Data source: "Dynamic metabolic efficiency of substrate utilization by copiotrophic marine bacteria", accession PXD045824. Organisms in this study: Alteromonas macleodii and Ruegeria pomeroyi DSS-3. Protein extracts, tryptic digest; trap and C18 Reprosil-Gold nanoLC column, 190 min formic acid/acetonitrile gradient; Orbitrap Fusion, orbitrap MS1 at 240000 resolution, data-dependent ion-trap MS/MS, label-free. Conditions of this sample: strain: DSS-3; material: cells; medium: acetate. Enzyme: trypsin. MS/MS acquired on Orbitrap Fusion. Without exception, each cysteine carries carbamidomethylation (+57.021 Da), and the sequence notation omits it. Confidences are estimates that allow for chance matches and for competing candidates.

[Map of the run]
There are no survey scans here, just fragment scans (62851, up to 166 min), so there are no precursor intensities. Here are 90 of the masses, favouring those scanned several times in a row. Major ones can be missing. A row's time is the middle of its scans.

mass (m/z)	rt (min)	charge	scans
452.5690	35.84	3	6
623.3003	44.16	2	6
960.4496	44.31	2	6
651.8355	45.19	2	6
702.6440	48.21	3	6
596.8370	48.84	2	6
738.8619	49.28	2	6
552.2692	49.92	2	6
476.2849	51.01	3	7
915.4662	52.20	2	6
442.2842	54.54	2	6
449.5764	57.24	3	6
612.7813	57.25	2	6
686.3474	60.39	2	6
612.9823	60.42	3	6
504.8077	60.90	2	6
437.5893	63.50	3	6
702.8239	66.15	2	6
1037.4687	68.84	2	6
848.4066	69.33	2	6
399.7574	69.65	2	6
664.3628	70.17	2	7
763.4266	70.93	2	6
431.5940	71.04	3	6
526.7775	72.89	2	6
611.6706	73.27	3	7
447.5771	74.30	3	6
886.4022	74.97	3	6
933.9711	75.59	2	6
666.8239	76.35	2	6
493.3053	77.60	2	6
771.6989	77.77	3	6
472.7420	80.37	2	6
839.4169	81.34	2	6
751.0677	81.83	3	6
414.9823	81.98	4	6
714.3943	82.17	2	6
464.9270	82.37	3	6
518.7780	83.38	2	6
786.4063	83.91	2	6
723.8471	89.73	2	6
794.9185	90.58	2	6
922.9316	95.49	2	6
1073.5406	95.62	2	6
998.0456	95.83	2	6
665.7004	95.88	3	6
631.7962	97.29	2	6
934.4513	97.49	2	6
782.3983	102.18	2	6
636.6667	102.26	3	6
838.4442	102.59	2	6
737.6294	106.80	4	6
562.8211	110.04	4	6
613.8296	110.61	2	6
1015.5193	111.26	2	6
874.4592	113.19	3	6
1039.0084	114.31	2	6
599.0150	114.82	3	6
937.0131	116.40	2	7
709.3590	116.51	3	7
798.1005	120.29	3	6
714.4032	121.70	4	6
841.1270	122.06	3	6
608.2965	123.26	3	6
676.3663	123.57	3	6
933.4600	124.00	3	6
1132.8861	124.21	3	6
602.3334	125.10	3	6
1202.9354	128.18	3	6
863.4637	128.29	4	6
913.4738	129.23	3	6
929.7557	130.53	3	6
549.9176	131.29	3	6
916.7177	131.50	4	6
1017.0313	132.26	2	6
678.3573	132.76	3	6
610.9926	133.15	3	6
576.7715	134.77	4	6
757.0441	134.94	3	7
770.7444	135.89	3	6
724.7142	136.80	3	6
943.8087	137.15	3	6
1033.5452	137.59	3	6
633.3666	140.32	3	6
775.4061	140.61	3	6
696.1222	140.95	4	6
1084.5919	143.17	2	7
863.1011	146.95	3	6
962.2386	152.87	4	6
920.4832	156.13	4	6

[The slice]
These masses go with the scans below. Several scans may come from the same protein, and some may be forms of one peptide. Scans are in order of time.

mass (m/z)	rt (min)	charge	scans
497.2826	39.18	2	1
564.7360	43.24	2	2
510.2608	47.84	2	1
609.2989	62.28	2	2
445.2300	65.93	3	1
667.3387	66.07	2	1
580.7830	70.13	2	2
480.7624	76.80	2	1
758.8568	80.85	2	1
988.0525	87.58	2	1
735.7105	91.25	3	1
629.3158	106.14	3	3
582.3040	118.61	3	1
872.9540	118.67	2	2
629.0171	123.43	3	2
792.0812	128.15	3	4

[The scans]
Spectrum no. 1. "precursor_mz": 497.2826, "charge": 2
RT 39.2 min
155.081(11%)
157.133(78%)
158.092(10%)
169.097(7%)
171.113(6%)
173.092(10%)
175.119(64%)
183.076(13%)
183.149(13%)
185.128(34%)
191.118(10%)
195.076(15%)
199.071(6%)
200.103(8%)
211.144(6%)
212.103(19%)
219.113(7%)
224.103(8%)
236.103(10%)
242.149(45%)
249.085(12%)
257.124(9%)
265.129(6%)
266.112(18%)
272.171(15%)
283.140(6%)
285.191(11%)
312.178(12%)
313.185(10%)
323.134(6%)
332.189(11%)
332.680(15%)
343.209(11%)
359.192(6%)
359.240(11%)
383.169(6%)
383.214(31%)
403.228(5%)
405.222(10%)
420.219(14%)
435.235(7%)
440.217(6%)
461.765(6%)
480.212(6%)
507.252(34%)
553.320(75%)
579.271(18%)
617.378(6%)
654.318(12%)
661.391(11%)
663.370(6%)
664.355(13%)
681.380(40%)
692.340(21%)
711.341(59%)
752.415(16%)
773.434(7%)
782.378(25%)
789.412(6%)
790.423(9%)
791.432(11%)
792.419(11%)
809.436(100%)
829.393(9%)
Candidate peptides: {"ALGAQGIAHR": "99%"}
Protein: Glutamate-1-semialdehyde 2,1-aminomutase (hemL, Q5LT17)
Peak identities:
155.081(11%) (?)
157.133(78%) (a2)
158.092(10%) (y1-NH3)
169.097(7%) (?)
171.113(6%) (int LG)
173.092(10%) (?)
175.119(64%) (y1)
183.076(13%) (?)
183.149(13%) (?)
185.128(34%) (b2)
191.118(10%) (?)
195.076(15%) (?)
199.071(6%) (?)
200.103(8%) (int AQ)
211.144(6%) (?)
212.103(19%) (?)
219.113(7%) (?)
224.103(8%) (?)
236.103(10%) (?)
242.149(45%) (b3)
249.085(12%) (?)
257.124(9%) (int GAQ)
265.129(6%) (?)
266.112(18%) (?)
272.171(15%) (?)
283.140(6%) (?)
285.191(11%) (a4)
312.178(12%) (y2)
313.185(10%) (b4)
323.134(6%) (?)
332.189(11%) (?)
332.680(15%) (y6-NH3++)
343.209(11%) (?)
359.192(6%) (?)
359.240(11%) (?)
383.169(6%) (?)
383.214(31%) (y3)
403.228(5%) (?)
405.222(10%) (y8++)
420.219(14%) (?)
435.235(7%) (?)
440.217(6%) (?)
461.765(6%) (y9++)
480.212(6%) (?)
507.252(34%) (?)
553.320(75%) (y5)
579.271(18%) (?)
617.378(6%) (?)
654.318(12%) (?)
661.391(11%) (?)
663.370(6%) (?)
664.355(13%) (y6-NH3)
681.380(40%) (y6)
692.340(21%) (?)
711.341(59%) (?)
752.415(16%) (y7)
773.434(7%) (?)
782.378(25%) (?)
789.412(6%) (?)
790.423(9%) (?)
791.432(11%) (?)
792.419(11%) (?)
809.436(100%) (y8)
829.393(9%) (?)

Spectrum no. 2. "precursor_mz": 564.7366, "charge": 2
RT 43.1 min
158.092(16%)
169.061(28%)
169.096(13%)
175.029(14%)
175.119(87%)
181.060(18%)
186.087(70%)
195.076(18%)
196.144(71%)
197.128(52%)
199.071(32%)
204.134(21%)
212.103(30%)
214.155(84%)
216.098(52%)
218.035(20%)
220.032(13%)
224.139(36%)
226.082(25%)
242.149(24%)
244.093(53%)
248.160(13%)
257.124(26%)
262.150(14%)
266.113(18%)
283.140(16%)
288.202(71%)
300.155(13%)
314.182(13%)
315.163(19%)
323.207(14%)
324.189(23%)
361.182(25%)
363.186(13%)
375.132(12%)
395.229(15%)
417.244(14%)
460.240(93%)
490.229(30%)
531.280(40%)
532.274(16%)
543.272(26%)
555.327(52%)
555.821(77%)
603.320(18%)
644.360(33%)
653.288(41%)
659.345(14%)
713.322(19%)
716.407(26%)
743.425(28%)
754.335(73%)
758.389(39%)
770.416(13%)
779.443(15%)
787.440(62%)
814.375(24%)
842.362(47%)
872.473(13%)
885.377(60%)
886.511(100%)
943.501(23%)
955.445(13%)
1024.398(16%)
Candidate peptides: {"NEMTYEADR": "99%"}
Protein: Peptide O-xylosyltransferase (SPO3319, Q5LN93)
Peak identities:
158.092(16%) (y1-NH3)
169.061(28%) (?)
169.096(13%) (?)
175.029(14%) (?)
175.119(87%) (y1)
181.060(18%) (?)
186.087(70%) (?)
195.076(18%) (?)
196.144(71%) (?)
197.128(52%) (?)
199.071(32%) (?)
204.134(21%) (?)
212.103(30%) (?)
214.155(84%) (?)
216.098(52%) (a2)
218.035(20%) (?)
220.032(13%) (?)
224.139(36%) (?)
226.082(25%) (b2-H2O)
242.149(24%) (?)
244.093(53%) (b2)
248.160(13%) (?)
257.124(26%) (?)
262.150(14%) (?)
266.113(18%) (?)
283.140(16%) (?)
288.202(71%) (?)
300.155(13%) (?)
314.182(13%) (?)
315.163(19%) (?)
323.207(14%) (?)
324.189(23%) (?)
361.182(25%) (y3)
363.186(13%) (?)
375.132(12%) (b3)
395.229(15%) (?)
417.244(14%) (?)
460.240(93%) (?)
490.229(30%) (y4)
531.280(40%) (?)
532.274(16%) (?)
543.272(26%) (?)
555.327(52%) (?)
555.821(77%) (?)
603.320(18%) (?)
644.360(33%) (?)
653.288(41%) (y5)
659.345(14%) (?)
713.322(19%) (?)
716.407(26%) (?)
743.425(28%) (?)
754.335(73%) (y6)
758.389(39%) (?)
770.416(13%) (?)
779.443(15%) (?)
787.440(62%) (?)
814.375(24%) (?)
842.362(47%) (?)
872.473(13%) (?)
885.377(60%) (y7)
886.511(100%) (?)
943.501(23%) (?)
955.445(13%) (?)
1024.398(16%) (?)
Apparently also in the isolation window: GQAEVIAPSEK, 2+, precursor 564.80. Ions: b2 (186.087), b3 (257.124), y3 (363.186), y4 (460.240), y5 (531.280), y6 (644.360), y7 (743.425), y8 (872.473)

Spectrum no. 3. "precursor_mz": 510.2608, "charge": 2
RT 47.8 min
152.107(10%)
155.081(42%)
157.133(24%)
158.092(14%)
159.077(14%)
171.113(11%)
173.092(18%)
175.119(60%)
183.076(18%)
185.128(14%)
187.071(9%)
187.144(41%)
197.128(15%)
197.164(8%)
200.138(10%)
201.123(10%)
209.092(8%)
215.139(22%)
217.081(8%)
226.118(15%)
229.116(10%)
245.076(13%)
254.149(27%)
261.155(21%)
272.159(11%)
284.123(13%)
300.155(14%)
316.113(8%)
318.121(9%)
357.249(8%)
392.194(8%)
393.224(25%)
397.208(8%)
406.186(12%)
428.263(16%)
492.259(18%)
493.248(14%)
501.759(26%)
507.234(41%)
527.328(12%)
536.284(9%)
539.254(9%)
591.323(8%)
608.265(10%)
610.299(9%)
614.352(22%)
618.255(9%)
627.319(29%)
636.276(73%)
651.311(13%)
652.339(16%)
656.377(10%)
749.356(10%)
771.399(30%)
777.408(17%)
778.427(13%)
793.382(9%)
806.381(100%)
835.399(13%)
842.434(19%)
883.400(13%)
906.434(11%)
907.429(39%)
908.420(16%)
Candidate peptides: {"IADEVAVM[+15.9949]R": "99%"}
Protein: ABC transporter (SPO0561, V5UZC4)
Peak identities:
152.107(10%) (?)
155.081(42%) (?)
157.133(24%) (a2)
158.092(14%) (y1-NH3)
159.077(14%) (?)
171.113(11%) (?)
173.092(18%) (?)
175.119(60%) (y1)
183.076(18%) (?)
185.128(14%) (b2)
187.071(9%) (?)
187.144(41%) (?)
197.128(15%) (?)
197.164(8%) (?)
200.138(10%) (?)
201.123(10%) (?)
209.092(8%) (?)
215.139(22%) (?)
217.081(8%) (?)
226.118(15%) (?)
229.116(10%) (?)
245.076(13%) (?)
254.149(27%) (?)
261.155(21%) (?)
272.159(11%) (a3)
284.123(13%) (?)
300.155(14%) (b3)
316.113(8%) (?)
318.121(9%) (?)
357.249(8%) (?)
392.194(8%) (?)
393.224(25%) (?)
397.208(8%) (?)
406.186(12%) (?)
428.263(16%) (y4-CH4SO)
492.259(18%) (y4)
493.248(14%) (?)
501.759(26%) (?)
507.234(41%) (?)
527.328(12%) (y5-CH4SO)
536.284(9%) (?)
539.254(9%) (?)
591.323(8%) (y5)
608.265(10%) (?)
610.299(9%) (?)
614.352(22%) (?)
618.255(9%) (?)
627.319(29%) (?)
636.276(73%) (?)
651.311(13%) (?)
652.339(16%) (?)
656.377(10%) (?)
749.356(10%) (?)
771.399(30%) (y7-CH4SO)
777.408(17%) (?)
778.427(13%) (?)
793.382(9%) (?)
806.381(100%) (?)
835.399(13%) (y7)
842.434(19%) (y8-CH4SO)
883.400(13%) (?)
906.434(11%) (y8)
907.429(39%) (?)
908.420(16%) (?)

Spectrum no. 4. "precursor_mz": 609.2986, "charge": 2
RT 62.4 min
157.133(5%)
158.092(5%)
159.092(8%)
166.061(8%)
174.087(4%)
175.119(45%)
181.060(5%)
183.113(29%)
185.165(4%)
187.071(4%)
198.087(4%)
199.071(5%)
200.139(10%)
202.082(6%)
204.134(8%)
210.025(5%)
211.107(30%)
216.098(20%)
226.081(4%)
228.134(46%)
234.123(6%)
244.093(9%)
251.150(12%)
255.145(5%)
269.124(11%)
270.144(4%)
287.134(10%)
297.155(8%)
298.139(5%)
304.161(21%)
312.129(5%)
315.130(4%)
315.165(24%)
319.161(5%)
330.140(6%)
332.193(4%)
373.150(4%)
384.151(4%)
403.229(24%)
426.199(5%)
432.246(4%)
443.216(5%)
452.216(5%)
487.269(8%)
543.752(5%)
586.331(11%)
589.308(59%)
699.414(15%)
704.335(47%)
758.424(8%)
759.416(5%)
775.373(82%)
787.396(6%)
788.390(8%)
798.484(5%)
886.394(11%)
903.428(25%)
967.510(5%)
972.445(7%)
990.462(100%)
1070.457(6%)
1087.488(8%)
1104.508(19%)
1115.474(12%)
Candidate peptides: {"LNSQADWVER": "99%"}
Protein: Glutamate-1-semialdehyde 2,1-aminomutase (hemL, Q5LT17)
Peak identities:
157.133(5%) (?)
158.092(5%) (y1-NH3)
159.092(8%) (Imm-W)
166.061(8%) (?)
174.087(4%) (int NS-CO)
175.119(45%) (y1)
181.060(5%) (?)
183.113(29%) (?)
185.165(4%) (?)
187.071(4%) (int AD)
198.087(4%) (int SQ-H2O)
199.071(5%) (?)
200.139(10%) (a2)
202.082(6%) (int NS)
204.134(8%) (?)
210.025(5%) (?)
211.107(30%) (b2-NH3)
216.098(20%) (int SQ)
226.081(4%) (?)
228.134(46%) (b2)
234.123(6%) (?)
244.093(9%) (?)
251.150(12%) (?)
255.145(5%) (?)
269.124(11%) (?)
270.144(4%) (?)
287.134(10%) (y2-NH3)
297.155(8%) (b3-H2O)
298.139(5%) (b3-NH3)
304.161(21%) (y2)
312.129(5%) (int NSQ-H2O)
315.130(4%) (int QAD)
315.165(24%) (b3)
319.161(5%) (?)
330.140(6%) (int NSQ)
332.193(4%) (?)
373.150(4%) (int ADW)
384.151(4%) (?)
403.229(24%) (y3)
426.199(5%) (b4-NH3)
432.246(4%) (?)
443.216(5%) (?)
452.216(5%) (y7++)
487.269(8%) (?)
543.752(5%) (y9-H2O++)
586.331(11%) (?)
589.308(59%) (y4)
699.414(15%) (?)
704.335(47%) (y5)
758.424(8%) (?)
759.416(5%) (?)
775.373(82%) (y6)
787.396(6%) (?)
788.390(8%) (?)
798.484(5%) (?)
886.394(11%) (?)
903.428(25%) (y7)
967.510(5%) (?)
972.445(7%) (y8-H2O)
990.462(100%) (y8)
1070.457(6%) (?)
1087.488(8%) (y9-NH3)
1104.508(19%) (y9)
1115.474(12%) (?)

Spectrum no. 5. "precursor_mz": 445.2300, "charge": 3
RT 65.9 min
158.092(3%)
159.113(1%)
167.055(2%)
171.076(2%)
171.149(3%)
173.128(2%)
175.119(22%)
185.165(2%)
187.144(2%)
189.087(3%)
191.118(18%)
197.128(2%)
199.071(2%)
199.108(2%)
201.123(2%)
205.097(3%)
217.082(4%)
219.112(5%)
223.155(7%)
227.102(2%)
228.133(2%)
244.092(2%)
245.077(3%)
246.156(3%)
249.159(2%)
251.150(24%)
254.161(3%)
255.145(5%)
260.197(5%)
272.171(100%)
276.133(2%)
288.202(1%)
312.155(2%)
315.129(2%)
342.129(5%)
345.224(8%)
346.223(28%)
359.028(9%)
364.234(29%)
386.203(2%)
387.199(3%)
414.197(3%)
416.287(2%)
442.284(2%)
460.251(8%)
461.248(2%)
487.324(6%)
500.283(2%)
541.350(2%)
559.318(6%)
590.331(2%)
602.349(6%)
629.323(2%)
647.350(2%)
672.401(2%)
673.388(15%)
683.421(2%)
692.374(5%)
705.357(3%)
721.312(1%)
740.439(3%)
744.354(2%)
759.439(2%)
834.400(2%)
Candidate peptides: {"HLIPEDEIDPR": "99%"}
Protein: Peptide O-xylosyltransferase (SPO3319, Q5LN93)
Peak identities:
158.092(3%) (y1-NH3)
159.113(1%) (?)
167.055(2%) (?)
171.076(2%) (?)
171.149(3%) (?)
173.128(2%) (?)
175.119(22%) (y1)
185.165(2%) (?)
187.144(2%) (?)
189.087(3%) (?)
191.118(18%) (?)
197.128(2%) (?)
199.071(2%) (?)
199.108(2%) (int PE-CO)
201.123(2%) (?)
205.097(3%) (?)
217.082(4%) (?)
219.112(5%) (?)
223.155(7%) (a2)
227.102(2%) (int PE)
228.133(2%) (?)
244.092(2%) (?)
245.077(3%) (int ED)
246.156(3%) (?)
249.159(2%) (?)
251.150(24%) (b2)
254.161(3%) (y2-H2O)
255.145(5%) (y2-NH3)
260.197(5%) (?)
272.171(100%) (y2)
276.133(2%) (?)
288.202(1%) (?)
312.155(2%) (?)
315.129(2%) (?)
342.129(5%) (int PED)
345.224(8%) (?)
346.223(28%) (b3-H2O)
359.028(9%) (?)
364.234(29%) (b3)
386.203(2%) (?)
387.199(3%) (y3)
414.197(3%) (?)
416.287(2%) (?)
442.284(2%) (?)
460.251(8%) (?)
461.248(2%) (?)
487.324(6%) (?)
500.283(2%) (y4)
541.350(2%) (?)
559.318(6%) (?)
590.331(2%) (b5)
602.349(6%) (?)
629.323(2%) (y5)
647.350(2%) (?)
672.401(2%) (?)
673.388(15%) (?)
683.421(2%) (?)
692.374(5%) (?)
705.357(3%) (b6)
721.312(1%) (?)
740.439(3%) (?)
744.354(2%) (y6)
759.439(2%) (?)
834.400(2%) (b7)
Apparently also in the isolation window: ESLVDGIR, 2+, precursor 444.74. Ions: b2 (217.082), y2 (288.202), y3 (345.224), y4 (460.251), y5 (559.318), y6 (672.401), y7 (759.439)

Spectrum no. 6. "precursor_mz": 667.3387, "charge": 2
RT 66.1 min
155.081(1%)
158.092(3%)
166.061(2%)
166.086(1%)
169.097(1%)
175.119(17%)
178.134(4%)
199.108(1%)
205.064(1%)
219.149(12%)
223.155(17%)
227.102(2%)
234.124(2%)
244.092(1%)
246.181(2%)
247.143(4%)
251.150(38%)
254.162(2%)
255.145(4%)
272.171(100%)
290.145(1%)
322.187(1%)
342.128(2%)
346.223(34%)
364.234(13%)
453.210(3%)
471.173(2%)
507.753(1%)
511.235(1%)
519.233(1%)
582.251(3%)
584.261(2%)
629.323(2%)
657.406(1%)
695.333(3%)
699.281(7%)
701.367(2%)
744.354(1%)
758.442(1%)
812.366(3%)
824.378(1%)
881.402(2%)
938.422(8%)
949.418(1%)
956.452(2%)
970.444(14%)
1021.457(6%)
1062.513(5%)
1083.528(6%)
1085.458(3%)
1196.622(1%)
Same neutral mass as scan 5, in a different charge state and at about the same time. Shared peaks include that scan's b2, b3, y1, y2, y5 and y6.
Candidate peptides: {"HLIPEDEIDPR": "99%"}
Protein: Peptide O-xylosyltransferase (SPO3319, Q5LN93)
Peak identities:
155.081(1%) (?)
158.092(3%) (y1-NH3)
166.061(2%) (?)
166.086(1%) (?)
169.097(1%) (?)
175.119(17%) (y1)
178.134(4%) (?)
199.108(1%) (int PE-CO)
205.064(1%) (?)
219.149(12%) (?)
223.155(17%) (a2)
227.102(2%) (int PE)
234.124(2%) (?)
244.092(1%) (?)
246.181(2%) (?)
247.143(4%) (?)
251.150(38%) (b2)
254.162(2%) (y2-H2O)
255.145(4%) (y2-NH3)
272.171(100%) (y2)
290.145(1%) (?)
322.187(1%) (?)
342.128(2%) (int PED)
346.223(34%) (b3-H2O)
364.234(13%) (b3)
453.210(3%) (?)
471.173(2%) (int PEDE)
507.753(1%) (?)
511.235(1%) (?)
519.233(1%) (?)
582.251(3%) (?)
584.261(2%) (?)
629.323(2%) (y5)
657.406(1%) (?)
695.333(3%) (?)
699.281(7%) (int PEDEID)
701.367(2%) (?)
744.354(1%) (y6)
758.442(1%) (?)
812.366(3%) (?)
824.378(1%) (?)
881.402(2%) (?)
938.422(8%) (?)
949.418(1%) (?)
956.452(2%) (?)
970.444(14%) (y8)
1021.457(6%) (?)
1062.513(5%) (b9)
1083.528(6%) (y9)
1085.458(3%) (?)
1196.622(1%) (y10)
Apparently also in the isolation window: FVM[+15.9949]GGELEYDR, 2+, precursor 666.30. Ions: b2 (247.143), y2 (290.145), y3 (453.210), y4 (582.251), y5 (695.333), y6 (824.378), y7 (881.402), y8 (938.422), y9 (1085.458)

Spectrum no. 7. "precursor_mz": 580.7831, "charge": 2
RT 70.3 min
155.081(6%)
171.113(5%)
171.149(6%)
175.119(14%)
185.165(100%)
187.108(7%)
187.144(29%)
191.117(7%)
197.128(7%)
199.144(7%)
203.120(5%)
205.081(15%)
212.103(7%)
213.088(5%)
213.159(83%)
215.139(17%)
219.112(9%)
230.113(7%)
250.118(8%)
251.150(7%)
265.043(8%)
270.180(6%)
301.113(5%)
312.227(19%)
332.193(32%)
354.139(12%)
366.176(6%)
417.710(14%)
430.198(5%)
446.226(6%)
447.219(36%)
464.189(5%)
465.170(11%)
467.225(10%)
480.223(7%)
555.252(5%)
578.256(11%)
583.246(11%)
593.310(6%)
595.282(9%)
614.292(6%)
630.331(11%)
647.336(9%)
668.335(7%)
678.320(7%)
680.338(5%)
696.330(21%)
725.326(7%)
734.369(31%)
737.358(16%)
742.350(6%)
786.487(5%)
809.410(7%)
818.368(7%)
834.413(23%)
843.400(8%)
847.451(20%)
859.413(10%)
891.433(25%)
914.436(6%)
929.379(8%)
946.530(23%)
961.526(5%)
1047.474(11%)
Candidate peptides: {"ITQTDHLFAD": "99%"}
Protein: Peptide O-xylosyltransferase (SPO3319, Q5LN93)
Peak identities:
155.081(6%) (?)
171.113(5%) (?)
171.149(6%) (?)
175.119(14%) (?)
185.165(100%) (?)
187.108(7%) (?)
187.144(29%) (a2)
191.117(7%) (?)
197.128(7%) (b2-H2O)
199.144(7%) (?)
203.120(5%) (?)
205.081(15%) (y2)
212.103(7%) (?)
213.088(5%) (?)
213.159(83%) (?)
215.139(17%) (b2)
219.112(9%) (?)
230.113(7%) (?)
250.118(8%) (?)
251.150(7%) (?)
265.043(8%) (?)
270.180(6%) (?)
301.113(5%) (?)
312.227(19%) (?)
332.193(32%) (?)
354.139(12%) (?)
366.176(6%) (?)
417.710(14%) (?)
430.198(5%) (?)
446.226(6%) (?)
447.219(36%) (y4-H2O)
464.189(5%) (?)
465.170(11%) (?)
467.225(10%) (?)
480.223(7%) (?)
555.252(5%) (?)
578.256(11%) (?)
583.246(11%) (?)
593.310(6%) (?)
595.282(9%) (?)
614.292(6%) (?)
630.331(11%) (?)
647.336(9%) (?)
668.335(7%) (a6)
678.320(7%) (b6-H2O)
680.338(5%) (?)
696.330(21%) (b6)
725.326(7%) (?)
734.369(31%) (?)
737.358(16%) (?)
742.350(6%) (?)
786.487(5%) (?)
809.410(7%) (b7)
818.368(7%) (y7)
834.413(23%) (?)
843.400(8%) (?)
847.451(20%) (?)
859.413(10%) (?)
891.433(25%) (?)
914.436(6%) (?)
929.379(8%) (?)
946.530(23%) (?)
961.526(5%) (?)
1047.474(11%) (y9)

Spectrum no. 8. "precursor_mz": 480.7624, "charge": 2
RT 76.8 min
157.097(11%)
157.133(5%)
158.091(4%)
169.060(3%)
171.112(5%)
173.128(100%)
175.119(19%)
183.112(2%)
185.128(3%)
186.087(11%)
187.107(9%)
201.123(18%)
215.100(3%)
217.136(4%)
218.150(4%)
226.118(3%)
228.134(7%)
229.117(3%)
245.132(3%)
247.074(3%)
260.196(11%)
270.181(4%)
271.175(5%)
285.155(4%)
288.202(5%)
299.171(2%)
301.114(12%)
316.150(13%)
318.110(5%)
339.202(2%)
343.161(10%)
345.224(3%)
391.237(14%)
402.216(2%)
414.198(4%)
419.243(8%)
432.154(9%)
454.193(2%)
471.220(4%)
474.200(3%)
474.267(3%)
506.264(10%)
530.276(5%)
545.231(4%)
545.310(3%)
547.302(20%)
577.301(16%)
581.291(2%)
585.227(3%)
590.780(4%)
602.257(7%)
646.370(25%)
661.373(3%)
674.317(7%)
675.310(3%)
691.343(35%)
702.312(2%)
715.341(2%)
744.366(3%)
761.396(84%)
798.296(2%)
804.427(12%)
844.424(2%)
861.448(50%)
Candidate peptides: {"VGLNADMLK": "99%"}
Protein: ABC transporter (SPO0561, V5UZC4)
Peak identities:
157.097(11%) (b2)
157.133(5%) (?)
158.091(4%) (?)
169.060(3%) (?)
171.112(5%) (?)
173.128(100%) (?)
175.119(19%) (?)
183.112(2%) (?)
185.128(3%) (?)
186.087(11%) (?)
187.107(9%) (?)
201.123(18%) (?)
215.100(3%) (?)
217.136(4%) (?)
218.150(4%) (?)
226.118(3%) (?)
228.134(7%) (?)
229.117(3%) (?)
245.132(3%) (?)
247.074(3%) (?)
260.196(11%) (y2)
270.181(4%) (b3)
271.175(5%) (?)
285.155(4%) (int GLN)
288.202(5%) (?)
299.171(2%) (int LNA)
301.114(12%) (int NAD)
316.150(13%) (?)
318.110(5%) (int ADM)
339.202(2%) (?)
343.161(10%) (?)
345.224(3%) (?)
391.237(14%) (y3)
402.216(2%) (?)
414.198(4%) (int LNAD)
419.243(8%) (?)
432.154(9%) (int NADM)
454.193(2%) (?)
471.220(4%) (?)
474.200(3%) (?)
474.267(3%) (?)
506.264(10%) (y4)
530.276(5%) (?)
545.231(4%) (?)
545.310(3%) (?)
547.302(20%) (?)
577.301(16%) (y5)
581.291(2%) (?)
585.227(3%) (?)
590.780(4%) (?)
602.257(7%) (?)
646.370(25%) (?)
661.373(3%) (?)
674.317(7%) (y6-NH3)
675.310(3%) (?)
691.343(35%) (y6)
702.312(2%) (?)
715.341(2%) (?)
744.366(3%) (?)
761.396(84%) (?)
798.296(2%) (?)
804.427(12%) (y7)
844.424(2%) (y8-NH3)
861.448(50%) (y8)
Apparently also in the isolation window: SIDVQMLR, 2+, precursor 481.26. Ions: y1 (175.119), b2 (201.123), y2 (288.202), b3 (316.150), y3 (419.243), y4 (547.302), y5 (646.370), y6 (761.396)

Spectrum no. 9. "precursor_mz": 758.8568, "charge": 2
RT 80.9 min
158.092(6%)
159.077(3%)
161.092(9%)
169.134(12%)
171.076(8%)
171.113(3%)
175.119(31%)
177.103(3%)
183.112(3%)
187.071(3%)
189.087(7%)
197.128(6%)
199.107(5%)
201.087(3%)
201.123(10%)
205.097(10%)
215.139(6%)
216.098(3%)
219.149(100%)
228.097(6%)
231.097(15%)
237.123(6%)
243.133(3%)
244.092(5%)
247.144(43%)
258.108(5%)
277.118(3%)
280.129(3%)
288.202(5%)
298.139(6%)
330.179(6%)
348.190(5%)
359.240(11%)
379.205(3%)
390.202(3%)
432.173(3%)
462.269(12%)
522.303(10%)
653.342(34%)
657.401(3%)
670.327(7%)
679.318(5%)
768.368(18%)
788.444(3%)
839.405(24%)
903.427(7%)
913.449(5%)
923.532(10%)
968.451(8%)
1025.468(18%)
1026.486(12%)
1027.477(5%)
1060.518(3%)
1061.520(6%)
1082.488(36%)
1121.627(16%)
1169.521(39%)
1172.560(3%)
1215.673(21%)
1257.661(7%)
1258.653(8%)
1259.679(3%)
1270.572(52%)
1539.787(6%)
Candidate peptides: {"FVTSGGEADMYAIR": "99%"}
Protein: Glutamate-1-semialdehyde 2,1-aminomutase (hemL, Q5LT17)
Peak identities:
158.092(6%) (y1-NH3)
159.077(3%) (int GE-CO)
161.092(9%) (int TS-CO)
169.134(12%) (?)
171.076(8%) (int TS-H2O)
171.113(3%) (?)
175.119(31%) (y1)
177.103(3%) (?)
183.112(3%) (int VT-H2O)
187.071(3%) (int GE)
189.087(7%) (int TS)
197.128(6%) (?)
199.107(5%) (?)
201.087(3%) (int EA)
201.123(10%) (int VT)
205.097(10%) (?)
215.139(6%) (?)
216.098(3%) (?)
219.149(100%) (a2)
228.097(6%) (?)
231.097(15%) (?)
237.123(6%) (?)
243.133(3%) (?)
244.092(5%) (int GGE)
247.144(43%) (b2)
258.108(5%) (int GEA)
277.118(3%) (?)
280.129(3%) (?)
288.202(5%) (y2)
298.139(6%) (?)
330.179(6%) (b3-H2O)
348.190(5%) (b3)
359.240(11%) (y3)
379.205(3%) (?)
390.202(3%) (?)
432.173(3%) (?)
462.269(12%) (?)
522.303(10%) (y4)
653.342(34%) (y5)
657.401(3%) (?)
670.327(7%) (?)
679.318(5%) (?)
768.368(18%) (y6)
788.444(3%) (?)
839.405(24%) (y7)
903.427(7%) (?)
913.449(5%) (?)
923.532(10%) (?)
968.451(8%) (y8)
1025.468(18%) (y9)
1026.486(12%) (?)
1027.477(5%) (?)
1060.518(3%) (?)
1061.520(6%) (?)
1082.488(36%) (y10)
1121.627(16%) (?)
1169.521(39%) (y11)
1172.560(3%) (?)
1215.673(21%) (?)
1257.661(7%) (?)
1258.653(8%) (?)
1259.679(3%) (?)
1270.572(52%) (y12)
1539.787(6%) (?)

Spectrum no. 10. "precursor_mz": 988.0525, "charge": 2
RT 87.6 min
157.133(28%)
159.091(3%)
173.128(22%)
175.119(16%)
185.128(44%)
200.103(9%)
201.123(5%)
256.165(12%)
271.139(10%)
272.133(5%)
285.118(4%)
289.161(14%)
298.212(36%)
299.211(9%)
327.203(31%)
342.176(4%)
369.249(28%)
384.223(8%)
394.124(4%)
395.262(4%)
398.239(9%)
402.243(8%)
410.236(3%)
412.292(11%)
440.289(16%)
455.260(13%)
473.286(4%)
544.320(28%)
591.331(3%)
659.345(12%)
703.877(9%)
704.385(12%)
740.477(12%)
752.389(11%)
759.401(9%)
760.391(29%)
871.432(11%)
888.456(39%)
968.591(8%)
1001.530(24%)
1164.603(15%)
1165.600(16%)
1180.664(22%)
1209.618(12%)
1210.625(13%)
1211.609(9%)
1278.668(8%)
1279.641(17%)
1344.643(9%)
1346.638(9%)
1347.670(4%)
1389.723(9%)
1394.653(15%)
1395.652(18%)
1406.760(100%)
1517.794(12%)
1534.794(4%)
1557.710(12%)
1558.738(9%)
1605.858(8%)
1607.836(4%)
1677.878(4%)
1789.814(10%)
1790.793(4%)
Candidate peptides: {"ALIAAQPEPDIDRPINLK picked at isotope +1": "90%"}
Protein: ABC transporter (SPO0561, V5UZC4)
Peak identities:
157.133(28%) (a2)
159.091(3%) (?)
173.128(22%) (?)
175.119(16%) (?)
185.128(44%) (b2)
200.103(9%) (?)
201.123(5%) (?)
256.165(12%) (int IAA)
271.139(10%) (int AAQ)
272.133(5%) (?)
285.118(4%) (?)
289.161(14%) (?)
298.212(36%) (b3)
299.211(9%) (?)
327.203(31%) (?)
342.176(4%) (?)
369.249(28%) (b4)
384.223(8%) (int IAAQ)
394.124(4%) (?)
395.262(4%) (?)
398.239(9%) (?)
402.243(8%) (?)
410.236(3%) (?)
412.292(11%) (a5)
440.289(16%) (b5)
455.260(13%) (?)
473.286(4%) (?)
544.320(28%) (?)
591.331(3%) (?)
659.345(12%) (?)
703.877(9%) (y12++)
704.385(12%) (y12++ M+1)
740.477(12%) (y6)
752.389(11%) (?)
759.401(9%) (y13-NH3++)
760.391(29%) (?)
871.432(11%) (?)
888.456(39%) (?)
968.591(8%) (y8)
1001.530(24%) (?)
1164.603(15%) (?)
1165.600(16%) (?)
1180.664(22%) (y10)
1209.618(12%) (?)
1210.625(13%) (?)
1211.609(9%) (?)
1278.668(8%) (?)
1279.641(17%) (?)
1344.643(9%) (?)
1346.638(9%) (?)
1347.670(4%) (?)
1389.723(9%) (y12-NH3)
1394.653(15%) (?)
1395.652(18%) (?)
1406.760(100%) (y12)
1517.794(12%) (y13-NH3)
1534.794(4%) (?)
1557.710(12%) (?)
1558.738(9%) (?)
1605.858(8%) (y14)
1607.836(4%) (?)
1677.878(4%) (?)
1789.814(10%) (?)
1790.793(4%) (?)

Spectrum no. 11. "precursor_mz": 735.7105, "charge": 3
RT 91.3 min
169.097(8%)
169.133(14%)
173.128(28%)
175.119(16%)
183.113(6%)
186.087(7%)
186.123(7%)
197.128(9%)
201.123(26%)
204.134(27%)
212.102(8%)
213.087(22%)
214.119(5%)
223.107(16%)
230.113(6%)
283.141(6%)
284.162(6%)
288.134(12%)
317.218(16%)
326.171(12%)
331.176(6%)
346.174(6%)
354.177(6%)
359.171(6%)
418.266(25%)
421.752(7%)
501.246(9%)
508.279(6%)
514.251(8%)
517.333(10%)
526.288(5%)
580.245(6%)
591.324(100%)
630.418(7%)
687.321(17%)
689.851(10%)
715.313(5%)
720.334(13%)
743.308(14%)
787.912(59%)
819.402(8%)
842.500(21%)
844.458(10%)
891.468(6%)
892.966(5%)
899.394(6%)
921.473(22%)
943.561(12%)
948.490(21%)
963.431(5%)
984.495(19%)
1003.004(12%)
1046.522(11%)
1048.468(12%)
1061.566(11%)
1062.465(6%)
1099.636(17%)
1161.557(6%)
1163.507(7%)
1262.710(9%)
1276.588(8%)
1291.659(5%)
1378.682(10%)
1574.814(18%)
Candidate peptides: {"LSYGGAQEHYGVTPDIVTLGK": "99%"}
Protein: Glutamate-1-semialdehyde 2,1-aminomutase (hemL, Q5LT17)
Peak identities:
169.097(8%) (?)
169.133(14%) (?)
173.128(28%) (a2)
175.119(16%) (?)
183.113(6%) (b2-H2O)
186.087(7%) (int GGA)
186.123(7%) (y2-H2O)
197.128(9%) (?)
201.123(26%) (b2)
204.134(27%) (y2)
212.102(8%) (?)
213.087(22%) (?)
214.119(5%) (?)
223.107(16%) (?)
230.113(6%) (?)
283.141(6%) (?)
284.162(6%) (?)
288.134(12%) (?)
317.218(16%) (y3)
326.171(12%) (int PDI)
331.176(6%) (?)
346.174(6%) (b3-H2O)
354.177(6%) (?)
359.171(6%) (?)
418.266(25%) (y4)
421.752(7%) (y8++)
501.246(9%) (?)
508.279(6%) (?)
514.251(8%) (?)
517.333(10%) (y5)
526.288(5%) (int PDIVT)
580.245(6%) (?)
591.324(100%) (?)
630.418(7%) (y6)
687.321(17%) (?)
689.851(10%) (?)
715.313(5%) (?)
720.334(13%) (?)
743.308(14%) (?)
787.912(59%) (?)
819.402(8%) (?)
842.500(21%) (y8)
844.458(10%) (?)
891.468(6%) (?)
892.966(5%) (y17++)
899.394(6%) (?)
921.473(22%) (y18++)
943.561(12%) (?)
948.490(21%) (?)
963.431(5%) (?)
984.495(19%) (?)
1003.004(12%) (y19++)
1046.522(11%) (y20++)
1048.468(12%) (?)
1061.566(11%) (?)
1062.465(6%) (?)
1099.636(17%) (y11)
1161.557(6%) (?)
1163.507(7%) (b11)
1262.710(9%) (?)
1276.588(8%) (?)
1291.659(5%) (?)
1378.682(10%) (?)
1574.814(18%) (?)
Apparently also in the isolation window: AAAGTFIPVSTELGGKDPGYVR, 3+, precursor 736.05. Ions: y1 (175.119), b3 (214.119), y5 (591.324), y8 (891.468), y9 (948.490), y12 (1291.659), y15 (1574.814)

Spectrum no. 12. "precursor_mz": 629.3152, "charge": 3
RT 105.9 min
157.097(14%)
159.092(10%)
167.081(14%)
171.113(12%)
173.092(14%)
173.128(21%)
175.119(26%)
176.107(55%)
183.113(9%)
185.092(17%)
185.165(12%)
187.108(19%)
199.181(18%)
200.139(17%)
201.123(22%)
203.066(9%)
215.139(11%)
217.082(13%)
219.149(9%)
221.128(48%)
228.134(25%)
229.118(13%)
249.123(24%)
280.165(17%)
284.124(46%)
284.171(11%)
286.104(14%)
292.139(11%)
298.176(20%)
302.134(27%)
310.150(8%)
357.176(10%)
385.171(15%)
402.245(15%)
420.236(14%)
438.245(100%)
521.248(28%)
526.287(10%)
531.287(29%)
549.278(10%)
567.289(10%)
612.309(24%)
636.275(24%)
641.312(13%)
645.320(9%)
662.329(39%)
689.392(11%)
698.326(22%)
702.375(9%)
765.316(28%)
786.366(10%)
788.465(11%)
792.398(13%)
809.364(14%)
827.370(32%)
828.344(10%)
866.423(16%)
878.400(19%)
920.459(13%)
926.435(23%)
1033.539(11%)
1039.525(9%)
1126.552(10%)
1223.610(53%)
Candidate peptides: {"FTDSVIPSLVEMEPGHK": "99%"}
Protein: ABC transporter (SPO0561, V5UZC4)
Peak identities:
157.097(14%) (?)
159.092(10%) (?)
167.081(14%) (?)
171.113(12%) (?)
173.092(14%) (?)
173.128(21%) (?)
175.119(26%) (?)
176.107(55%) (?)
183.113(9%) (?)
185.092(17%) (?)
185.165(12%) (?)
187.108(19%) (?)
199.181(18%) (?)
200.139(17%) (?)
201.123(22%) (?)
203.066(9%) (?)
215.139(11%) (?)
217.082(13%) (?)
219.149(9%) (?)
221.128(48%) (a2)
228.134(25%) (?)
229.118(13%) (?)
249.123(24%) (b2)
280.165(17%) (int IPS-H2O)
284.124(46%) (int EPG)
284.171(11%) (y2)
286.104(14%) (?)
292.139(11%) (int PGH)
298.176(20%) (int IPS)
302.134(27%) (int DSV)
310.150(8%) (?)
357.176(10%) (?)
385.171(15%) (?)
402.245(15%) (?)
420.236(14%) (y4-H2O)
438.245(100%) (y4)
521.248(28%) (?)
526.287(10%) (int PSLVE)
531.287(29%) (?)
549.278(10%) (y5-H2O)
567.289(10%) (y5)
612.309(24%) (y11++)
636.275(24%) (?)
641.312(13%) (?)
645.320(9%) (b6-H2O)
662.329(39%) (?)
689.392(11%) (?)
698.326(22%) (y6)
702.375(9%) (?)
765.316(28%) (?)
786.366(10%) (?)
788.465(11%) (?)
792.398(13%) (?)
809.364(14%) (y7-H2O)
827.370(32%) (y7)
828.344(10%) (?)
866.423(16%) (?)
878.400(19%) (?)
920.459(13%) (?)
926.435(23%) (y8)
1033.539(11%) (?)
1039.525(9%) (y9)
1126.552(10%) (y10)
1223.610(53%) (y11)

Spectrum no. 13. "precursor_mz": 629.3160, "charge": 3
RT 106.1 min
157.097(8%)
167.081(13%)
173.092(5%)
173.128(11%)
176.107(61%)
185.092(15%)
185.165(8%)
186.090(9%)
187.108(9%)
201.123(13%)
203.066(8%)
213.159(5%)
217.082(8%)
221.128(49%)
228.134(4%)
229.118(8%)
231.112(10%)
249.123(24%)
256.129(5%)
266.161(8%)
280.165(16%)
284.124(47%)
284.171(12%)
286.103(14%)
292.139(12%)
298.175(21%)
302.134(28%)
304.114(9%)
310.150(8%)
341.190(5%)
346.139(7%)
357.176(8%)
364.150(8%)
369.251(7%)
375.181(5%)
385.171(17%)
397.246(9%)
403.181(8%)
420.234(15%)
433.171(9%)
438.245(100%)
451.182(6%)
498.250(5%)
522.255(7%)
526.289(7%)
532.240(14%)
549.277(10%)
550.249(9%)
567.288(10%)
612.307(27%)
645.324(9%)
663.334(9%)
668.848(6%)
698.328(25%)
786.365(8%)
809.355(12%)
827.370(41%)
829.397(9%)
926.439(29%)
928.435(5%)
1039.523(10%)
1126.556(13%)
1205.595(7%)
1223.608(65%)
The same precursor as scan 12 and at about the same time. Recurring here: scan 12's y5, y6, y7, y8, y9, y10, y11 and y11++.
Candidate peptides: {"FTDSVIPSLVEMEPGHK": "99%"}
Protein: ABC transporter (SPO0561, V5UZC4)
Peak identities:
157.097(8%) (int PS-CO)
167.081(13%) (int PS-H2O)
173.092(5%) (?)
173.128(11%) (int SL-CO)
176.107(61%) (?)
185.092(15%) (int PS)
185.165(8%) (int VI-CO)
186.090(9%) (?)
187.108(9%) (int SV)
201.123(13%) (int SL)
203.066(8%) (int DS)
213.159(5%) (int VI)
217.082(8%) (int TD)
221.128(49%) (a2)
228.134(4%) (?)
229.118(8%) (int VE)
231.112(10%) (b2-H2O)
249.123(24%) (b2)
256.129(5%) (?)
266.161(8%) (y2-H2O)
280.165(16%) (int IPS-H2O)
284.124(47%) (int EPG)
284.171(12%) (y2)
286.103(14%) (int TDS-H2O)
292.139(12%) (int PGH)
298.175(21%) (int IPS)
302.134(28%) (int DSV)
304.114(9%) (int TDS)
310.150(8%) (?)
341.190(5%) (y3)
346.139(7%) (b3-H2O)
357.176(8%) (?)
364.150(8%) (b3)
369.251(7%) (?)
375.181(5%) (?)
385.171(17%) (?)
397.246(9%) (int SVIP)
403.181(8%) (int TDSV)
420.234(15%) (y4-H2O)
433.171(9%) (b4-H2O)
438.245(100%) (y4)
451.182(6%) (b4)
498.250(5%) (?)
522.255(7%) (a5)
526.289(7%) (int PSLVE)
532.240(14%) (b5-H2O)
549.277(10%) (y5-H2O)
550.249(9%) (b5)
567.288(10%) (y5)
612.307(27%) (y11++)
645.324(9%) (b6-H2O)
663.334(9%) (b6)
668.848(6%) (y12++)
698.328(25%) (y6)
786.365(8%) (?)
809.355(12%) (y7-H2O)
827.370(41%) (y7)
829.397(9%) (?)
926.439(29%) (y8)
928.435(5%) (?)
1039.523(10%) (y9)
1126.556(13%) (y10)
1205.595(7%) (y11-H2O)
1223.608(65%) (y11)

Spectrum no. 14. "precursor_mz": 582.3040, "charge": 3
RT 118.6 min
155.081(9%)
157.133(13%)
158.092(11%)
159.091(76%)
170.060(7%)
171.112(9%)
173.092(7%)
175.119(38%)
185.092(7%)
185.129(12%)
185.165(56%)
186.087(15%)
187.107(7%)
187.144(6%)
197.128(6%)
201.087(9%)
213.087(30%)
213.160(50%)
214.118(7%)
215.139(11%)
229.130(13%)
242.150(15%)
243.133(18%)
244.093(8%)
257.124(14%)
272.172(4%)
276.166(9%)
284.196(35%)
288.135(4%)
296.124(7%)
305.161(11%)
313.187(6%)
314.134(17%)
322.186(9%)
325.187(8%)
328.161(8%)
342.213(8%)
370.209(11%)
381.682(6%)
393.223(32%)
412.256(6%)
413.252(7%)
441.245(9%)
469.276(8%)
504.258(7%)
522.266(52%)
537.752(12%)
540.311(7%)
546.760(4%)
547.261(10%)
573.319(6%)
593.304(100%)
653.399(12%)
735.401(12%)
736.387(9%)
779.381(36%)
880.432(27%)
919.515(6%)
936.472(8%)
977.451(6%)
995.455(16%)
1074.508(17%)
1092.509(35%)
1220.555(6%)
Candidate peptides: {"LVALGAGAPDTWAEAFR": "98%"}
Protein: ABC transporter (SPO0561, V5UZC4)
Peak identities:
155.081(9%) (?)
157.133(13%) (int AL-CO)
158.092(11%) (y1-NH3)
159.091(76%) (Imm-W)
170.060(7%) (?)
171.112(9%) (int VA)
173.092(7%) (int AE-CO)
175.119(38%) (y1)
185.092(7%) (int PD-CO)
185.129(12%) (int AL)
185.165(56%) (a2)
186.087(15%) (int GAG)
187.107(7%) (?)
187.144(6%) (?)
197.128(6%) (?)
201.087(9%) (int AE)
213.087(30%) (int PD)
213.160(50%) (b2)
214.118(7%) (?)
215.139(11%) (?)
229.130(13%) (?)
242.150(15%) (int ALG)
243.133(18%) (?)
244.093(8%) (?)
257.124(14%) (int GAGA)
272.172(4%) (?)
276.166(9%) (?)
284.196(35%) (b3)
288.135(4%) (int TW)
296.124(7%) (int PDT-H2O)
305.161(11%) (y2-NH3)
313.187(6%) (int ALGA)
314.134(17%) (int PDT)
322.186(9%) (y2)
325.187(8%) (?)
328.161(8%) (?)
342.213(8%) (?)
370.209(11%) (?)
381.682(6%) (y6-NH3++)
393.223(32%) (y3)
412.256(6%) (?)
413.252(7%) (?)
441.245(9%) (?)
469.276(8%) (?)
504.258(7%) (y4-H2O)
522.266(52%) (y4)
537.752(12%) (y9-H2O++)
540.311(7%) (?)
546.760(4%) (y9++)
547.261(10%) (?)
573.319(6%) (?)
593.304(100%) (y5)
653.399(12%) (b8)
735.401(12%) (?)
736.387(9%) (?)
779.381(36%) (y6)
880.432(27%) (y7)
919.515(6%) (?)
936.472(8%) (?)
977.451(6%) (y8-H2O)
995.455(16%) (y8)
1074.508(17%) (y9-H2O)
1092.509(35%) (y9)
1220.555(6%) (?)

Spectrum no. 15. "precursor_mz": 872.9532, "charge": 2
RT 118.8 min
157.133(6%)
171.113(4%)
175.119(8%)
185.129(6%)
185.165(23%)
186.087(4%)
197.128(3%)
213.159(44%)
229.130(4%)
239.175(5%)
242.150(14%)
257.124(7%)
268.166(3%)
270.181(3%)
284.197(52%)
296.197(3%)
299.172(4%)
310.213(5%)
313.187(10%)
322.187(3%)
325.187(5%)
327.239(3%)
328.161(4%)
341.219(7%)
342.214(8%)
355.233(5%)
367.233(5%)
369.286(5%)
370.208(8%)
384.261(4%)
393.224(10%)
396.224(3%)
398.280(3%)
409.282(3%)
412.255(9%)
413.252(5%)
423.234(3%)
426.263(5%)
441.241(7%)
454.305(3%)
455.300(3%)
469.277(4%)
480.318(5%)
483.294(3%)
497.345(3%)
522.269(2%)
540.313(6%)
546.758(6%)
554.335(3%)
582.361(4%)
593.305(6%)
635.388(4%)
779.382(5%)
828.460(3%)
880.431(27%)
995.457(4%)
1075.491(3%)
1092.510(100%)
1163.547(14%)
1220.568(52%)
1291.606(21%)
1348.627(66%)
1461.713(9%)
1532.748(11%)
Same neutral mass as scan 14, in a different charge state and at about the same time. Shared peaks include that scan's y3, y4, y5, y6, y7, y8, y9 and y9++.
Candidate peptides: {"LVALGAGAPDTWAEAFR": "98%"}
Protein: ABC transporter (SPO0561, V5UZC4)
Peak identities:
157.133(6%) (int AL-CO)
171.113(4%) (int VA)
175.119(8%) (y1)
185.129(6%) (int AL)
185.165(23%) (a2)
186.087(4%) (int GAG)
197.128(3%) (?)
213.159(44%) (b2)
229.130(4%) (?)
239.175(5%) (?)
242.150(14%) (int ALG)
257.124(7%) (int GAGA)
268.166(3%) (?)
270.181(3%) (?)
284.197(52%) (b3)
296.197(3%) (?)
299.172(4%) (int LGAG)
310.213(5%) (?)
313.187(10%) (int ALGA)
322.187(3%) (y2)
325.187(5%) (?)
327.239(3%) (?)
328.161(4%) (?)
341.219(7%) (int VALG)
342.214(8%) (?)
355.233(5%) (?)
367.233(5%) (?)
369.286(5%) (?)
370.208(8%) (?)
384.261(4%) (?)
393.224(10%) (y3)
396.224(3%) (?)
398.280(3%) (?)
409.282(3%) (?)
412.255(9%) (?)
413.252(5%) (?)
423.234(3%) (?)
426.263(5%) (?)
441.241(7%) (?)
454.305(3%) (b5)
455.300(3%) (?)
469.277(4%) (?)
480.318(5%) (?)
483.294(3%) (?)
497.345(3%) (?)
522.269(2%) (y4)
540.313(6%) (?)
546.758(6%) (y9++)
554.335(3%) (?)
582.361(4%) (b7)
593.305(6%) (y5)
635.388(4%) (b8-H2O)
779.382(5%) (y6)
828.460(3%) (?)
880.431(27%) (y7)
995.457(4%) (y8)
1075.491(3%) (y9-NH3)
1092.510(100%) (y9)
1163.547(14%) (y10)
1220.568(52%) (y11)
1291.606(21%) (y12)
1348.627(66%) (y13)
1461.713(9%) (y14)
1532.748(11%) (y15)

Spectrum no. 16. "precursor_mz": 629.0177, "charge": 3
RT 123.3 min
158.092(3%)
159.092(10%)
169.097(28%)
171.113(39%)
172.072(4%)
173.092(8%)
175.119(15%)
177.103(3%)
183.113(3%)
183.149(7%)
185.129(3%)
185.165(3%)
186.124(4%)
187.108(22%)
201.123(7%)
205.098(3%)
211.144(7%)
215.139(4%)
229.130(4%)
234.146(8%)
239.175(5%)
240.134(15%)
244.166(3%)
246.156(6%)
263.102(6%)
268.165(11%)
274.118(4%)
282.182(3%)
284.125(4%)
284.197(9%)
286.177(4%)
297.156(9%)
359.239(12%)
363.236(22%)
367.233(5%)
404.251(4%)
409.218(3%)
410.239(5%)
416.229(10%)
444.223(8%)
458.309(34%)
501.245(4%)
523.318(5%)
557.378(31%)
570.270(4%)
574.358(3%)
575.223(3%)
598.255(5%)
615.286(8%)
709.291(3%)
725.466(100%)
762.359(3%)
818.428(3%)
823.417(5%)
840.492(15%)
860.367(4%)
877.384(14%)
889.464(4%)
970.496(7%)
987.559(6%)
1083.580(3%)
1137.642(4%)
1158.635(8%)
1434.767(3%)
Candidate peptides: {"AVLPAAGFGNFDPAVVIAR": "99%"}
Protein: Glutamate-1-semialdehyde 2,1-aminomutase (hemL, Q5LT17)
Peak identities:
158.092(3%) (y1-NH3)
159.092(10%) (?)
169.097(28%) (int PA)
171.113(39%) (b2)
172.072(4%) (int GN)
173.092(8%) (?)
175.119(15%) (y1)
177.103(3%) (int GF-CO)
183.113(3%) (?)
183.149(7%) (int LP-CO)
185.129(3%) (int IA)
185.165(3%) (?)
186.124(4%) (?)
187.108(22%) (?)
201.123(7%) (?)
205.098(3%) (int GF)
211.144(7%) (int LP)
215.139(4%) (?)
229.130(4%) (y2-NH3)
234.146(8%) (?)
239.175(5%) (?)
240.134(15%) (int PAA)
244.166(3%) (?)
246.156(6%) (y2)
263.102(6%) (int FD)
268.165(11%) (int PAV)
274.118(4%) (?)
282.182(3%) (int LPA)
284.125(4%) (int DPA)
284.197(9%) (b3)
286.177(4%) (?)
297.156(9%) (int PAAG)
359.239(12%) (y3)
363.236(22%) (y7++)
367.233(5%) (int PAVV)
404.251(4%) (?)
409.218(3%) (?)
410.239(5%) (?)
416.229(10%) (?)
444.223(8%) (int PAAGF)
458.309(34%) (y4)
501.245(4%) (int PAAGFG)
523.318(5%) (b6)
557.378(31%) (y5)
570.270(4%) (?)
574.358(3%) (?)
575.223(3%) (?)
598.255(5%) (?)
615.286(8%) (?)
709.291(3%) (?)
725.466(100%) (y7)
762.359(3%) (?)
818.428(3%) (?)
823.417(5%) (?)
840.492(15%) (y8)
860.367(4%) (?)
877.384(14%) (?)
889.464(4%) (?)
970.496(7%) (?)
987.559(6%) (y9)
1083.580(3%) (?)
1137.642(4%) (?)
1158.635(8%) (y11)
1434.767(3%) (?)

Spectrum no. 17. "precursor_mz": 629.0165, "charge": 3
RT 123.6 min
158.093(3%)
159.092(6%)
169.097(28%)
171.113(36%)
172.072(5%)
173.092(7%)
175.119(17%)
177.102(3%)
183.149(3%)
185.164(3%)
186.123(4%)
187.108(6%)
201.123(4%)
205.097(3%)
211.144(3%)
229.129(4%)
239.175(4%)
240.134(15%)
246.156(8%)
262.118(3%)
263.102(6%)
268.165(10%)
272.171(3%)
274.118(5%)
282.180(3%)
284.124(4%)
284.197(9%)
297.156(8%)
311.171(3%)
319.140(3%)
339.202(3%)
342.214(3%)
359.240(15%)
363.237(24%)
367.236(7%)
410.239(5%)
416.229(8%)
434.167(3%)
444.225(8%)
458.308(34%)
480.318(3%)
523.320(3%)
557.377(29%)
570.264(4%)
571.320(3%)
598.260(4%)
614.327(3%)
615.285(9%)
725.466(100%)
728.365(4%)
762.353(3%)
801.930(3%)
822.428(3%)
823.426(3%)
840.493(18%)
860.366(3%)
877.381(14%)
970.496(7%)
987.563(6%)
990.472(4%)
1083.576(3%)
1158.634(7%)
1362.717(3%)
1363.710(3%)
Same precursor as scan 16 and at about the same time. Recurring here: scan 16's y3, y4, y5, y7, y7++, y8, y9 and y11.
Candidate peptides: {"AVLPAAGFGNFDPAVVIAR": "99%"}
Protein: Glutamate-1-semialdehyde 2,1-aminomutase (hemL, Q5LT17)
Peak identities:
158.093(3%) (y1-NH3)
159.092(6%) (?)
169.097(28%) (int PA)
171.113(36%) (b2)
172.072(5%) (int GN)
173.092(7%) (?)
175.119(17%) (y1)
177.102(3%) (int GF-CO)
183.149(3%) (int LP-CO)
185.164(3%) (?)
186.123(4%) (?)
187.108(6%) (?)
201.123(4%) (?)
205.097(3%) (int GF)
211.144(3%) (int LP)
229.129(4%) (y2-NH3)
239.175(4%) (?)
240.134(15%) (int PAA)
246.156(8%) (y2)
262.118(3%) (int NF)
263.102(6%) (int FD)
268.165(10%) (int PAV)
272.171(3%) (?)
274.118(5%) (?)
282.180(3%) (int LPA)
284.124(4%) (int DPA)
284.197(9%) (b3)
297.156(8%) (int PAAG)
311.171(3%) (?)
319.140(3%) (int FGN)
339.202(3%) (?)
342.214(3%) (y3-NH3)
359.240(15%) (y3)
363.237(24%) (y7++)
367.236(7%) (int PAVV)
410.239(5%) (?)
416.229(8%) (?)
434.167(3%) (int GNFD)
444.225(8%) (int PAAGF)
458.308(34%) (y4)
480.318(3%) (int PAVVI)
523.320(3%) (b6)
557.377(29%) (y5)
570.264(4%) (?)
571.320(3%) (?)
598.260(4%) (?)
614.327(3%) (?)
615.285(9%) (?)
725.466(100%) (y7)
728.365(4%) (?)
762.353(3%) (?)
801.930(3%) (?)
822.428(3%) (?)
823.426(3%) (?)
840.493(18%) (y8)
860.366(3%) (?)
877.381(14%) (?)
970.496(7%) (?)
987.563(6%) (y9)
990.472(4%) (?)
1083.576(3%) (?)
1158.634(7%) (y11)
1362.717(3%) (y13)
1363.710(3%) (y13 M+1)

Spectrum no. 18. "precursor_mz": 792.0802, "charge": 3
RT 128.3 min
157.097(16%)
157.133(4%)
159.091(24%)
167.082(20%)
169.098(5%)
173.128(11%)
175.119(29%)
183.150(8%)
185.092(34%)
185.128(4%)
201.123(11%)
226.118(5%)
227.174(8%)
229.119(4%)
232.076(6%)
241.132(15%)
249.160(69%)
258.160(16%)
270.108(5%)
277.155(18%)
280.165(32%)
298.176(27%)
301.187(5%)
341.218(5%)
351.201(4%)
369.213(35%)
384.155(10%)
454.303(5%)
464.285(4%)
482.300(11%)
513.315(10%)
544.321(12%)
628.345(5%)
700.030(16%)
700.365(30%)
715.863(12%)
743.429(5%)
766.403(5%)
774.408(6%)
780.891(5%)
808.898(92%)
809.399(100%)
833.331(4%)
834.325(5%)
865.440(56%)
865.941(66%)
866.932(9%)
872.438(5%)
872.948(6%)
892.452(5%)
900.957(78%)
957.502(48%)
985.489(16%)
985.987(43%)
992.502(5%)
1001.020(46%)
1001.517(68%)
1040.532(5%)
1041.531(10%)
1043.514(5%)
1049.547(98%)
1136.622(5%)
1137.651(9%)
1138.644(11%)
Candidate peptides: {"LYPSLALGEEELERTEAALNR": "99%"}
Protein: Glutamate-1-semialdehyde 2,1-aminomutase (hemL, Q5LT17)
Peak identities:
157.097(16%) (int PS-CO)
157.133(4%) (int LA-CO)
159.091(24%) (?)
167.082(20%) (int PS-H2O)
169.098(5%) (?)
173.128(11%) (int SL-CO)
175.119(29%) (y1)
183.150(8%) (?)
185.092(34%) (int PS)
185.128(4%) (int LA)
201.123(11%) (int SL)
226.118(5%) (?)
227.174(8%) (?)
229.119(4%) (?)
232.076(6%) (?)
241.132(15%) (?)
249.160(69%) (a2)
258.160(16%) (?)
270.108(5%) (?)
277.155(18%) (b2)
280.165(32%) (int PSL-H2O)
298.176(27%) (int PSL)
301.187(5%) (?)
341.218(5%) (?)
351.201(4%) (?)
369.213(35%) (int PSLA)
384.155(10%) (?)
454.303(5%) (?)
464.285(4%) (?)
482.300(11%) (int PSLAL)
513.315(10%) (?)
544.321(12%) (y5)
628.345(5%) (?)
700.030(16%) (y19+++)
700.365(30%) (y19+++ M+1)
715.863(12%) (y12++)
743.429(5%) (?)
766.403(5%) (?)
774.408(6%) (y7)
780.891(5%) (?)
808.898(92%) (y14++)
809.399(100%) (y14++ M+1)
833.331(4%) (?)
834.325(5%) (?)
865.440(56%) (y15++)
865.941(66%) (y15++ M+1)
866.932(9%) (?)
872.438(5%) (?)
872.948(6%) (?)
892.452(5%) (y16-NH3++)
900.957(78%) (y16++)
957.502(48%) (y17++)
985.489(16%) (?)
985.987(43%) (?)
992.502(5%) (y18-NH3++)
1001.020(46%) (y18++)
1001.517(68%) (y18++ M+1)
1040.532(5%) (y19-H2O++)
1041.531(10%) (?)
1043.514(5%) (?)
1049.547(98%) (y19++)
1136.622(5%) (?)
1137.651(9%) (?)
1138.644(11%) (?)

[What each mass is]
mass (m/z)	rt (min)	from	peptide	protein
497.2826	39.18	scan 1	ALGAQGIAHR	hemL
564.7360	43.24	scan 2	NEMTYEADR	Peptide O-xylosyltransferase (Q5LN93)
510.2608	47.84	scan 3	IADEVAVM[+15.9949]R	ABC transporter (V5UZC4)
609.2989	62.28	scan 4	LNSQADWVER	hemL
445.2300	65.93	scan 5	HLIPEDEIDPR	Peptide O-xylosyltransferase (Q5LN93)
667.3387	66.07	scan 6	HLIPEDEIDPR	Peptide O-xylosyltransferase (Q5LN93)
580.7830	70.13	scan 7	ITQTDHLFAD	Peptide O-xylosyltransferase (Q5LN93)
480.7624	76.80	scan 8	VGLNADMLK	ABC transporter (V5UZC4)
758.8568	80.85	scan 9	FVTSGGEADMYAIR	hemL
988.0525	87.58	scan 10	ALIAAQPEPDIDRPINLK picked at isotope +1	ABC transporter (V5UZC4)
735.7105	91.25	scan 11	LSYGGAQEHYGVTPDIVTLGK	hemL
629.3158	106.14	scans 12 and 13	FTDSVIPSLVEMEPGHK	ABC transporter (V5UZC4)
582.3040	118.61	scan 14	LVALGAGAPDTWAEAFR	ABC transporter (V5UZC4)
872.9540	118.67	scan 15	LVALGAGAPDTWAEAFR	ABC transporter (V5UZC4)
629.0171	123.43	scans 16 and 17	AVLPAAGFGNFDPAVVIAR	hemL
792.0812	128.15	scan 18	LYPSLALGEEELERTEAALNR	hemL

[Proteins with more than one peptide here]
- Scans 1, 4, 9, 11, 16, 17 and 18: 6 peptides of Glutamate-1-semialdehyde 2,1-aminomutase (hemL, Q5LT17). These scans cover residues 4-13, 16-34, 107-120, 240-260, 338-347 and 397-417 of its 424 residues.
- Scans 2, 5, 6 and 7: 3 peptides of Peptide O-xylosyltransferase (SPO3319, Q5LN93). These scans cover residues 227-237, 469-477 and 516-525 of its 525 residues.
- Scans 3, 8, 10, 12, 13, 14 and 15: 5 peptides of ABC transporter (SPO0561, V5UZC4). These scans cover residues 422-430, 502-510 and 534-585 of its 590 residues.